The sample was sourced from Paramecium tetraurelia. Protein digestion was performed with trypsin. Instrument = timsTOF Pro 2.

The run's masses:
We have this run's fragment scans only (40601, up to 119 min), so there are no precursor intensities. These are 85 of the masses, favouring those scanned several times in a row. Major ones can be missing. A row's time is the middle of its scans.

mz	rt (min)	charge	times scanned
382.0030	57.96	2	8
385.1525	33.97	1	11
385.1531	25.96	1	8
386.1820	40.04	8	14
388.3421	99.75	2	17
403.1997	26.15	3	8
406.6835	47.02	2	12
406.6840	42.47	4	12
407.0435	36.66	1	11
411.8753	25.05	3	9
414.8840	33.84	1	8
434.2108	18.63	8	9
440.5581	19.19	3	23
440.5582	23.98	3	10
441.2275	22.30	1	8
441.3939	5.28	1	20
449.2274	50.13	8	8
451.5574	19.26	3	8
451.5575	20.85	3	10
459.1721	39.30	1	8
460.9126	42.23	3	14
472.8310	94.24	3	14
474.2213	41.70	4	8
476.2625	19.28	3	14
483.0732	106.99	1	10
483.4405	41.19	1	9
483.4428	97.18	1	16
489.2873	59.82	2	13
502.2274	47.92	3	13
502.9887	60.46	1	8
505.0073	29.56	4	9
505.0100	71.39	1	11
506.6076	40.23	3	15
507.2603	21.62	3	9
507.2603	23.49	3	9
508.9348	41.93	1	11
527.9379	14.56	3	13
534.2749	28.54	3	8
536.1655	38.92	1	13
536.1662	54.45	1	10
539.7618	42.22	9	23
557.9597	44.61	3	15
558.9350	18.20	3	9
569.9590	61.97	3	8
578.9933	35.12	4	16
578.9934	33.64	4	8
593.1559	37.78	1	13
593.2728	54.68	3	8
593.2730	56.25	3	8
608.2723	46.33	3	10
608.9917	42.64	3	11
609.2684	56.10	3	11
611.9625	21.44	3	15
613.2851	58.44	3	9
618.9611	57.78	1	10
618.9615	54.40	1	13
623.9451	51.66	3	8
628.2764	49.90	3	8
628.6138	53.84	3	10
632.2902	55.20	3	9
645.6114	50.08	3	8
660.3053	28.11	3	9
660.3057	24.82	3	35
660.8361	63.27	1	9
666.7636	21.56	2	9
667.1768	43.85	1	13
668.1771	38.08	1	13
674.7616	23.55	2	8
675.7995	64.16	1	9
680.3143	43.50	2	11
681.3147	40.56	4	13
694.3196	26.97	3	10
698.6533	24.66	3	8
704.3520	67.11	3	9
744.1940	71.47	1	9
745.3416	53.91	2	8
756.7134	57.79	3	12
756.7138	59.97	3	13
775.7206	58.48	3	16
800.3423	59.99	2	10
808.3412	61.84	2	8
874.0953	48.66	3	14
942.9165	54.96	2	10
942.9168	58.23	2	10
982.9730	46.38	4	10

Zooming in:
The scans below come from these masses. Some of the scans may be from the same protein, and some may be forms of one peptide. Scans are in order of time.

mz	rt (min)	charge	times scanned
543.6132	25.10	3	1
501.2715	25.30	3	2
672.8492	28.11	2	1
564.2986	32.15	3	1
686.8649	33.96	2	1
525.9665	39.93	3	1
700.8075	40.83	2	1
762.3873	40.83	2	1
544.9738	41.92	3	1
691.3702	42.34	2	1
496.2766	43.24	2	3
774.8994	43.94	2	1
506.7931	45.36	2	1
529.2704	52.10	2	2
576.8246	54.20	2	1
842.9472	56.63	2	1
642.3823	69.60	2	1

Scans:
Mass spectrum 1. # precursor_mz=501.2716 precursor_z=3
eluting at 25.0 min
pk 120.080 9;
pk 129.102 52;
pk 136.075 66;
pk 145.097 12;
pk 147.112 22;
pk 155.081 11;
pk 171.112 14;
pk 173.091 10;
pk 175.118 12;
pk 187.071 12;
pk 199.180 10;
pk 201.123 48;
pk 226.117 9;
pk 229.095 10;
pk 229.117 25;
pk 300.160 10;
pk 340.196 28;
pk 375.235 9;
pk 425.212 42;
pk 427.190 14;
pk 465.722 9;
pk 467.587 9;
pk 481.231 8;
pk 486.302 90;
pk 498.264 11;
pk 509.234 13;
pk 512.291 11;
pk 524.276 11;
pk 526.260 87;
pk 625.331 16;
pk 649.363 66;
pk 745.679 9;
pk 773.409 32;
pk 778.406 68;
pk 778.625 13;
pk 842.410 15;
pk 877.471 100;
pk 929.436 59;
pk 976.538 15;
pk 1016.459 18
Peak annotations: 147.112 y1 +K | 486.302 y4 +PNK | 649.363 y5 +Y | 778.406 y6 +Q(deam) | 877.471 y7 +V | 976.538 y8 +V | 467.587 y13³⁺ | 427.190 b5 | 526.260 b6 +V | 625.331 b7 +V | 129.102 y1-H2O | 509.234 b6-NH3 | 171.112 a2 | 498.264 a6 | 155.081 int. PG | 201.123 int. VQ(deam)-CO | 229.117 int. VQ(deam) | 340.196 int. PNK | 425.212 int. PGGNV | 136.075 immonium Y
Candidate peptides: {"TPGGNVVVQ(deam)YPNKK": "99%"}
From: 60S ribosomal protein L34 (GSPATT00033870001, A0C0S7)

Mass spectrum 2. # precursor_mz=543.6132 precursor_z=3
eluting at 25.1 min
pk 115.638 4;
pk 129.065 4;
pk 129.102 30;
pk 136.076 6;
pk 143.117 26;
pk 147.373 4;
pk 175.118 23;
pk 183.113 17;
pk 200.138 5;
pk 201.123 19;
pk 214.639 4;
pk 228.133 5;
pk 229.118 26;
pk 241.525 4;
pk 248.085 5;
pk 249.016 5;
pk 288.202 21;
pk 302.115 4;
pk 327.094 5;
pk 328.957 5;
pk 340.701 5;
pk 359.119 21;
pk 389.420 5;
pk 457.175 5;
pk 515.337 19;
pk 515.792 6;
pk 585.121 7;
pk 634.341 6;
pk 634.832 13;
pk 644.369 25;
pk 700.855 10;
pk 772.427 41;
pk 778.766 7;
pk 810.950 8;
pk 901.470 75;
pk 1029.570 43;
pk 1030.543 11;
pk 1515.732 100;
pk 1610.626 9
Peak annotations: 175.118 y1 +R | 288.202 y2 +L | 644.369 y5 +ENI | 772.427 y6 +Q | 901.470 y7 +E | 1029.570 y8 +K | 700.855 y11²⁺ +DQQ | 1515.732 y12 +D | 229.118 b2 +ID | 634.341 y10-H2O²⁺ | 634.832 y10-NH3²⁺ | 201.123 a2 | 200.138 int. NI-CO | 228.133 int. NI | 359.119 int. DDQ
Candidate peptides: {"IDDQQKEQENILR": "99%"}
From: CCHC-type domain-containing protein (GSPATT00001483001, A0CWW3)

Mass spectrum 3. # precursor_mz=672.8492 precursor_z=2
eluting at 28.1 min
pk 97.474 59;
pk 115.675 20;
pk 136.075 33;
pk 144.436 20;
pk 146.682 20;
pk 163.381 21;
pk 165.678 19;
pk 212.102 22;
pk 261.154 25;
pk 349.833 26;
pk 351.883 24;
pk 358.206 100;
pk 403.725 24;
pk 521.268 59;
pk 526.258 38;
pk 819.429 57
Peak annotations: 261.154 y2 +NK | 358.206 y3 +P | 521.268 y4 +Y | 819.429 y7 +VAQ | 526.258 b6 | 212.102 int. PN | 136.075 immonium Y
Candidate peptides: {"TPGGNVVAQYPNK": "90%"}
From: a variant or close relative of 60S ribosomal protein L34 (GSPATT00033870001, A0C0S7)

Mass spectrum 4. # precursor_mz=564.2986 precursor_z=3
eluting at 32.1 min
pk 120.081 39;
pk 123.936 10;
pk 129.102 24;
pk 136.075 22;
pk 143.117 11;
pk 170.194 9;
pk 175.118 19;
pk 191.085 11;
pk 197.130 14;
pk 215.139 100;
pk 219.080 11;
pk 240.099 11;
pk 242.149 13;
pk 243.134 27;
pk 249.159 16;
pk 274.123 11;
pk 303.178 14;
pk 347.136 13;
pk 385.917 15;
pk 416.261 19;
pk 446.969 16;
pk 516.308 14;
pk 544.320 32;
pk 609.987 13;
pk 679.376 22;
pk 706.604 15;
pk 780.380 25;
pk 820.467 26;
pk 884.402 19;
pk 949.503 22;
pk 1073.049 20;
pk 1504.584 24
Peak annotations: 175.118 y1 +R | 303.178 y2 +Q | 416.261 y3 +I | 544.320 y4 +Q | 820.467 y6 +YI | 949.503 y7 +E | 243.134 b2 +LE | 215.139 a2 | 242.149 int. IQ | 136.075 immonium Y
Candidate peptides: {"LEQDQKEYIQIQR": "95%"}
From: CCHC-type domain-containing protein (GSPATT00001483001, A0CWW3)

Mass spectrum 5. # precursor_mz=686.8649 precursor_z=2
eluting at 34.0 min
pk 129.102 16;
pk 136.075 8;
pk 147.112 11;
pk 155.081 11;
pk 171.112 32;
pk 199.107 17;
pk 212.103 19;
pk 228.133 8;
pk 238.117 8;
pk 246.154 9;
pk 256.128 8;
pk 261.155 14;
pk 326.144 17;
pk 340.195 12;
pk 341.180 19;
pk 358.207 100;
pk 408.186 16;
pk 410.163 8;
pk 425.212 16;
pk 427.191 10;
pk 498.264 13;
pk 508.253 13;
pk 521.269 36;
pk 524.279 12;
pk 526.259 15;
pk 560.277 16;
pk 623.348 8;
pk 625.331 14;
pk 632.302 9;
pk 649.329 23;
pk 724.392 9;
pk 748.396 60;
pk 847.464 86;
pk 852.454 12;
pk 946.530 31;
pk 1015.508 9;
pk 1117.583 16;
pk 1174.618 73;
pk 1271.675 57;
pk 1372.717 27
Compared with scan 1, this peptide measures about 129.08 Da lighter. Recurring here: scan 1's b5, b6, b7 and y1. Moved by the same mass: that scan's y6 to 649.329 (y5 here), y7 to 748.396 (y6 here), y8 to 847.464 (y7 here).
Peak annotations: 147.112 y1 +K | 261.155 y2 +N | 358.207 y3 +P | 521.269 y4 +Y | 649.329 y5 +Q | 748.396 y6 +V | 847.464 y7 +V | 946.530 y8 +V | 1117.583 y10 +GN | 1174.618 y11 +G | 1271.675 y12 +P | 199.107 b2 +TP | 256.128 b3 +G | 427.191 b5 +GN | 526.259 b6 +V | 625.331 b7 +V | 724.392 b8 +V | 852.454 b9 +Q | 1015.508 b10 +Y | 129.102 y1-H2O | 340.195 y3-H2O | 341.180 y3-NH3 | 632.302 y5-NH3 | 238.117 b3-H2O | 410.163 b5-NH3 | 508.253 b6-H2O | 171.112 a2 | 228.133 a3 | 498.264 a6 | 1372.717 prec | 155.081 int. PG | 212.103 int. PN | 326.144 int. PGGN | 425.212 int. PGGNV | 524.279 int. PGGNVV | 136.075 immonium Y
Candidate peptides: {"TPGGNVVVQYPNK": "99%"}
From: 60S ribosomal protein L34 (GSPATT00033870001, A0C0S7)

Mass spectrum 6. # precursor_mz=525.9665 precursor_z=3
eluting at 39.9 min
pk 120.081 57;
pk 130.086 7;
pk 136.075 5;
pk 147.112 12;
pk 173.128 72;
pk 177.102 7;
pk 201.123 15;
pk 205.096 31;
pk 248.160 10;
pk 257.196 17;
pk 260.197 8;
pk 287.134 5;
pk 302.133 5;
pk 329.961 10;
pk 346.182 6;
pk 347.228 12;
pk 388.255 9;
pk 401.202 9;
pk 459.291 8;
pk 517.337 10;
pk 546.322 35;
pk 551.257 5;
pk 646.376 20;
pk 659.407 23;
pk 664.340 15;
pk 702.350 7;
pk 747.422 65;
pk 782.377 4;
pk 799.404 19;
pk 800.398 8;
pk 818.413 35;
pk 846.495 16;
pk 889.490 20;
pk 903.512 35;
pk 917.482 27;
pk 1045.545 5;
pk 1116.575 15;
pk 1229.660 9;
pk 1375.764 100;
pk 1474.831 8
Peak annotations: 147.112 y1 +K | 260.197 y2 +L | 388.255 y4 +GA | 459.291 y5 +A | 546.322 y6 +S | 659.407 y7 +L | 1375.764 y14 | 1474.831 y15 +V | 201.123 b2 +TV | 818.413 b8 | 917.482 b9 +V | 130.086 y1-NH3 | 800.398 b8-H2O | 173.128 a2 | 889.490 a9 | 287.134 int. SAGA | 136.075 immonium Y
Candidate peptides: {"TVSRPYGGVLSAGALK": "99%"}
From: 60S ribosomal protein L34 (GSPATT00033870001, A0C0S7)

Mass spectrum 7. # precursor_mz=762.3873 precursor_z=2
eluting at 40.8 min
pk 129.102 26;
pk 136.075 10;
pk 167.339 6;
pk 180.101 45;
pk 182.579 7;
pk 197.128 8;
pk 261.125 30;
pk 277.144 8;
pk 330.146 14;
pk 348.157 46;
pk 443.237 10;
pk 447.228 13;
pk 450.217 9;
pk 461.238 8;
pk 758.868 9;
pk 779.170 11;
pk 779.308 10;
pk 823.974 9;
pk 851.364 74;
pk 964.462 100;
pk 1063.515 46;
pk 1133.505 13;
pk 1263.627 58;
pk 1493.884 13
Peak annotations: 450.217 y4 | 851.364 y8 | 964.462 y9 +I | 1063.515 y10 +V | 1263.627 y12 +SL | 261.125 b2 +IM(ox) | 348.157 b3 +S | 461.238 b4 +L | 129.102 y1-H2O | 197.128 b2-CH4SO | 330.146 b3-H2O
Candidate peptides: {"IM(ox)SLVIGSEQTDSK": "90%"}
From: CCHC-type domain-containing protein (GSPATT00001483001, A0CWW3)

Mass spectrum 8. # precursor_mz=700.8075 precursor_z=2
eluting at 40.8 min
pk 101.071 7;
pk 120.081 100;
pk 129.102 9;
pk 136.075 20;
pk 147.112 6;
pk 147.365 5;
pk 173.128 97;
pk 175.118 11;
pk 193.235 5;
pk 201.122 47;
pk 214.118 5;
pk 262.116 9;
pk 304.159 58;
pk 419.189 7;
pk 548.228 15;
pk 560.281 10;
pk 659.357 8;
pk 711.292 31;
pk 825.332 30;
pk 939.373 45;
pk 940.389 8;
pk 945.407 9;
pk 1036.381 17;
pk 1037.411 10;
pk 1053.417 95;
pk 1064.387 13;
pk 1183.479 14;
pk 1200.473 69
Peak annotations: 175.118 y1 +R | 304.159 y2 +E | 419.189 y3 +D | 548.228 y4 +E | 711.292 y5 +Y | 825.332 y6 +N | 939.373 y7 +N | 1053.417 y8 +N | 1200.473 y9 +F | 201.122 b2 +SL | 1036.381 y8-NH3 | 173.128 a2 | 262.116 int. FN | 120.081 immonium F | 136.075 immonium Y
Candidate peptides: {"SLFNNNYEDER": "99%"}
From: CCHC-type domain-containing protein (GSPATT00001483001, A0CWW3)

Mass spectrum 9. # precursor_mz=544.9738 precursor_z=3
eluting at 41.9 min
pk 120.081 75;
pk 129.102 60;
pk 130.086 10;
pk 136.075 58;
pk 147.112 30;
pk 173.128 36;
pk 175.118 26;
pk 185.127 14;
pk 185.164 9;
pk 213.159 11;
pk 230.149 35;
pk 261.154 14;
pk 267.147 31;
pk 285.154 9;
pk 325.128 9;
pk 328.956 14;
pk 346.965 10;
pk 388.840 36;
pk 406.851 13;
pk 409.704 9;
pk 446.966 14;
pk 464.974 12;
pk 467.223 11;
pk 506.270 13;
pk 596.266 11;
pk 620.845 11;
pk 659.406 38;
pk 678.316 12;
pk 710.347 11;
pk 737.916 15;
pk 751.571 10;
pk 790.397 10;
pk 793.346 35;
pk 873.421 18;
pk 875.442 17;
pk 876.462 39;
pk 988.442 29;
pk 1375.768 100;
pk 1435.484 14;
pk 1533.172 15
Peak annotations: 147.112 y1 +K | 230.149 y5²⁺ | 659.406 y7 +LS | 1375.768 y14 | 737.916 y15²⁺ +V | 409.704 b7²⁺ | 875.442 b8 +G | 129.102 y1-H2O | 130.086 y1-NH3 | 136.075 immonium Y
Candidate peptides: {"(cam)-TVSRPYGGVLSAGALK": "40%"}
From: 60S ribosomal protein L34 (GSPATT00033870001, A0C0S7), if the peptide is right

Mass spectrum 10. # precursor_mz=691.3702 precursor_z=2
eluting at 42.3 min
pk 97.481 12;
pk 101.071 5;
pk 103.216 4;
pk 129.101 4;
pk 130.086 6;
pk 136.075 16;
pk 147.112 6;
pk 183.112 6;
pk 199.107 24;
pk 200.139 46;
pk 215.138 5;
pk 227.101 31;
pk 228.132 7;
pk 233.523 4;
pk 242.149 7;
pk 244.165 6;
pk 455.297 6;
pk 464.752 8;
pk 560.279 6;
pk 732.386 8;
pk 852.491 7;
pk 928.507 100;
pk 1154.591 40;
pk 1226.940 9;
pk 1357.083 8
Peak annotations: 147.112 y1 +K | 732.386 y6 | 928.507 y8 +PV | 464.752 y8²⁺ | 1154.591 y10 +PE | 228.132 b2 +NL | 129.101 y1-H2O | 130.086 y1-NH3 | 200.139 a2 | 199.107 int. PE-CO | 227.101 int. PE | 242.149 int. QL | 101.071 immonium Q
Candidate peptides: {"NLPEPVNTEQLK": "90%"}
From: Centrin-binding protein, putative (PtCenBP1, Q3SE25)

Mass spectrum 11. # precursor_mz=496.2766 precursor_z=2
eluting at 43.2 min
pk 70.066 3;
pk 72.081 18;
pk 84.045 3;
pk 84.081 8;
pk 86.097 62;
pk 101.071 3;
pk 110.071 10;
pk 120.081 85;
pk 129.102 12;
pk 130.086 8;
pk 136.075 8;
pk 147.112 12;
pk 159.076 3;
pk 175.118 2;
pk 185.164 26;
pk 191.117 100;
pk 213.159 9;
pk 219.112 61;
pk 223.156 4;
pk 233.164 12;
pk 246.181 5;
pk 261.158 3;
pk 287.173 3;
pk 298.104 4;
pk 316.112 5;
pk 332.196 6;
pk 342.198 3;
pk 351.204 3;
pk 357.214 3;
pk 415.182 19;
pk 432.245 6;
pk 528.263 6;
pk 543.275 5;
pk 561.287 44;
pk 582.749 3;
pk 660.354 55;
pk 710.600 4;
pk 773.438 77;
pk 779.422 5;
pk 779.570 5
Peak annotations: 147.112 y1 +K | 246.181 y2 +V | 432.245 y3 +E(cam) | 561.287 y4 +E | 660.354 y5 +V | 773.438 y6 +L | 219.112 b2 +AF | 332.196 b3 +L | 129.102 y1-H2O | 130.086 y1-NH3 | 543.275 y4-H2O | 191.117 a2 | 185.164 int. LV-CO | 213.159 int. LV | 233.164 int. FL-CO | 261.158 int. FL | 298.104 int. EE(cam)-H2O | 316.112 int. EE(cam) | 415.182 int. VEE(cam) | 528.263 int. LVEE(cam) | 72.081 immonium V | 84.045 immonium E-H2O | 84.081 immonium K-NH3 | 86.097 immonium L/I | 120.081 immonium F
Candidate peptides: {"AFLVEE(cam)VK": "65%", "AFLVE(cam)EVK": "10%"}
The site of the modification is ambiguous.
From: 60S ribosomal protein L34 (GSPATT00033870001, A0C0S7), if the peptide is right

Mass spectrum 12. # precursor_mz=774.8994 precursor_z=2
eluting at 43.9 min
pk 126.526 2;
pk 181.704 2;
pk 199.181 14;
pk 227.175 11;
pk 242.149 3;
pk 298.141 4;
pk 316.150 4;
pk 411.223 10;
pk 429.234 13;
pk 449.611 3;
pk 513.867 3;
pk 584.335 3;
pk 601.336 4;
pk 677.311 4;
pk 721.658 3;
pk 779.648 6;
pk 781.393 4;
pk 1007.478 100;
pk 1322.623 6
Peak annotations: 1007.478 y8 | 1322.623 y11 +DSI | 227.175 b2 +LI | 429.234 b4 +DS | 411.223 b4-H2O | 199.181 a2 | 298.141 int. IDS-H2O | 316.150 int. IDS
Candidate peptides: {"LIDSIPENYQTQK": "90%"}
From: CCHC-type domain-containing protein (GSPATT00001483001, A0CWW3)

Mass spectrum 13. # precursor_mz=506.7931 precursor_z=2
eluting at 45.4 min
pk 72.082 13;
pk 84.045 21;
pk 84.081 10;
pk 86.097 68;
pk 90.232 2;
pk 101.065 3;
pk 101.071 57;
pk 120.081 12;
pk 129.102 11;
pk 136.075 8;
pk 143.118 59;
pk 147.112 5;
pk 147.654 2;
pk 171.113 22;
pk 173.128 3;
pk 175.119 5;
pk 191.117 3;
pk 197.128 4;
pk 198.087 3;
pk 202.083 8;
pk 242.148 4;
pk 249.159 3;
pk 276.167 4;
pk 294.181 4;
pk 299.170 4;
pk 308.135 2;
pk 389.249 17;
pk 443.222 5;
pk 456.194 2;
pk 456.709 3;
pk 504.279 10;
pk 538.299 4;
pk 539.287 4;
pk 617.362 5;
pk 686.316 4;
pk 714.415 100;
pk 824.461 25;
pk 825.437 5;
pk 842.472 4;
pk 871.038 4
Peak annotations: 175.119 y1 +R | 276.167 y2 +T | 389.249 y3 +I | 504.279 y4 +D | 617.362 y5 +L | 714.415 y6 +P | 842.472 y7 +Q | 171.113 b2 +GI | 299.170 b3 +Q | 824.461 y7-H2O | 143.118 a2 | 242.148 int. IQ | 84.045 immonium Q-NH3 | 86.097 immonium L/I | 101.071 immonium Q
Candidate peptides: {"GIQPLDITR": "99%"}
From: CCHC-type domain-containing protein (GSPATT00001483001, A0CWW3)

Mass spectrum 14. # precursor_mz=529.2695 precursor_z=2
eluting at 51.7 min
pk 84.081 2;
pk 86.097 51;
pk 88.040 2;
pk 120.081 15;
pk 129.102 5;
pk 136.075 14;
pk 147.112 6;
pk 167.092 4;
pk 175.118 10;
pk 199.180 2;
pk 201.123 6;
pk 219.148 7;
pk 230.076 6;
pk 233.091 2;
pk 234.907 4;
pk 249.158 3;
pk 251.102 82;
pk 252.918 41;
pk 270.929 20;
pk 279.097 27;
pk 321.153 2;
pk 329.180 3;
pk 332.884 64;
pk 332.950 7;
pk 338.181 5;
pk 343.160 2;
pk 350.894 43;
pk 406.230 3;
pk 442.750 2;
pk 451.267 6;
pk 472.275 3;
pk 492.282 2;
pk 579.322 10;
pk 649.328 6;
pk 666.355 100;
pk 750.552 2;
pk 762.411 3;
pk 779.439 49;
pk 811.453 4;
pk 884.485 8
Peak annotations: 175.118 y1 +R | 338.181 y2 +Y | 451.267 y3 +I | 579.322 y4 +Q | 666.355 y5 +S | 779.439 y6 +I | 279.097 b2 +DY | 321.153 y2-NH3 | 649.328 y5-NH3 | 762.411 y6-NH3 | 88.040 a1 | 251.102 a2 | 201.123 int. IS | 329.180 int. ISQ | 86.097 immonium L/I | 136.075 immonium Y
Candidate peptides: {"DYISQIYR": "99%"}
From: CCHC-type domain-containing protein (GSPATT00001483001, A0CWW3)

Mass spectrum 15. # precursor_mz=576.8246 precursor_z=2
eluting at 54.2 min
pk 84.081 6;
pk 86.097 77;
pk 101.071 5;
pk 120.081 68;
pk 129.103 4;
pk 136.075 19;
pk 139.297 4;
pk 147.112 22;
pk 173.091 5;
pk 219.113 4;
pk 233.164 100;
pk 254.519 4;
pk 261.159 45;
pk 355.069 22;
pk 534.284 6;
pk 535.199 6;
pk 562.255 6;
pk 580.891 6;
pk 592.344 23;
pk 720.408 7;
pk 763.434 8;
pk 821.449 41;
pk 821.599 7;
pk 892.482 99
Peak annotations: 147.112 y1 +K | 592.344 y6 | 720.408 y7 +Q | 821.449 y8 +T | 892.482 y9 +A | 261.159 b2 +LF | 129.103 y1-H2O | 233.164 a2 | 173.091 int. AT | 219.113 int. FA | 84.081 immonium K-NH3 | 86.097 immonium L/I | 101.071 immonium Q | 120.081 immonium F
Candidate peptides: {"LFATQFGGAIK": "99%"}
From: Centrin-binding protein, putative (PtCenBP1, Q3SE25)

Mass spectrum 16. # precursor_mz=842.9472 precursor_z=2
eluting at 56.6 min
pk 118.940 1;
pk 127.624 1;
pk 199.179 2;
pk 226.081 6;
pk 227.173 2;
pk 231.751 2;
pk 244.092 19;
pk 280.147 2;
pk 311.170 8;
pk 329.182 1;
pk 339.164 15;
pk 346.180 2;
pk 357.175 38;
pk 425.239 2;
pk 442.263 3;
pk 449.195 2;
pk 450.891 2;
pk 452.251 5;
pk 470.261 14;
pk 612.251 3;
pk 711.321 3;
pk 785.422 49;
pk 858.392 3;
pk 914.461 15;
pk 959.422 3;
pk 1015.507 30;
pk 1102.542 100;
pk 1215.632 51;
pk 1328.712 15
Peak annotations: 346.180 y3 +GNR | 785.422 y7 | 914.461 y8 +E | 1015.507 y9 +T | 1102.542 y10 +S | 1215.632 y11 +I | 1328.712 y12 +L | 244.092 b2 +EN | 357.175 b3 +L | 470.261 b4 +L | 226.081 b2-H2O | 339.164 b3-H2O | 452.251 b4-H2O | 329.182 a3 | 442.263 a4 | 199.179 int. LL-CO | 227.173 int. LL
Candidate peptides: {"ENLLISTEPTQLGNR": "99%"}
From: CCHC-type domain-containing protein (GSPATT00001483001, A0CWW3)

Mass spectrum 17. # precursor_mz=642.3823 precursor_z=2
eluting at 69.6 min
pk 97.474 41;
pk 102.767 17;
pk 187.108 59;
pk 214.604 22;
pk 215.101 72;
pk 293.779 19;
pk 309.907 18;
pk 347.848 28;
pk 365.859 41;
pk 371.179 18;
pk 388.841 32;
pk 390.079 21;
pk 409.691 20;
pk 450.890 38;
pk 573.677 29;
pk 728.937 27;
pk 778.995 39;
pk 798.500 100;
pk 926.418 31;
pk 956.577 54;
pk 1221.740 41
Peak annotations: 798.500 y7 | 956.577 y9 +SA | 215.101 b2 +DV | 187.108 a2
Candidate peptides: {"DVISAPLISQIK": "90%"}
From: PCI domain-containing protein (GSPATT00005676001, A0BV63)

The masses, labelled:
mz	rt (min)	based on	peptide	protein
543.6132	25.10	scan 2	IDDQQKEQENILR	CCHC-type domain-containing protein (A0CWW3)
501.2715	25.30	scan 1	TPGGNVVVQ(deam)YPNKK	60S ribosomal protein L34 (A0C0S7)
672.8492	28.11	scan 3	TPGGNVVAQYPNK	a variant or close relative of 60S ribosomal protein L34 (A0C0S7)
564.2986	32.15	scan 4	LEQDQKEYIQIQR	CCHC-type domain-containing protein (A0CWW3)
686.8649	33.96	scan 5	TPGGNVVVQYPNK	60S ribosomal protein L34 (A0C0S7)
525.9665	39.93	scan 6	TVSRPYGGVLSAGALK	60S ribosomal protein L34 (A0C0S7)
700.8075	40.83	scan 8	SLFNNNYEDER	CCHC-type domain-containing protein (A0CWW3)
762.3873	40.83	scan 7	IM(ox)SLVIGSEQTDSK	CCHC-type domain-containing protein (A0CWW3)
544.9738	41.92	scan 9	(cam)-TVSRPYGGVLSAGALK (only a guess)	60S ribosomal protein L34 (A0C0S7), if the peptide is right
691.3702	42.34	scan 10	NLPEPVNTEQLK	PtCenBP1
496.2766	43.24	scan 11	AFLVEE(cam)VK (uncertain)	60S ribosomal protein L34 (A0C0S7), if the peptide is right
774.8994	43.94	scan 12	LIDSIPENYQTQK	CCHC-type domain-containing protein (A0CWW3)
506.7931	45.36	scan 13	GIQPLDITR	CCHC-type domain-containing protein (A0CWW3)
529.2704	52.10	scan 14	DYISQIYR	CCHC-type domain-containing protein (A0CWW3)
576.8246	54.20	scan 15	LFATQFGGAIK	PtCenBP1
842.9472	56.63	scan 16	ENLLISTEPTQLGNR	CCHC-type domain-containing protein (A0CWW3)
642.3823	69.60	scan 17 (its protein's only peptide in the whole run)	DVISAPLISQIK	PCI domain-containing protein (A0BV63) (rests on one peptide)

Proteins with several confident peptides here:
- Scans 1, 3, 5 and 6: 4 peptides of 60S ribosomal protein L34 (GSPATT00033870001, A0C0S7) or of its close relatives. Scans 9 and 11 may belong here too.
- Scans 2, 4, 7, 8, 12, 13, 14 and 16: 8 peptides of CCHC-type domain-containing protein (GSPATT00001483001, A0CWW3). These scans cover residues 241-253, 428-450, 522-534, 605-618, 833-843, 849-861 and 887-895 of its 1469 residues.
- Scans 10 and 15: 2 peptides of Centrin-binding protein, putative (PtCenBP1, Q3SE25). These scans cover residues 1061-1071 and 1078-1089 of its 3894 residues.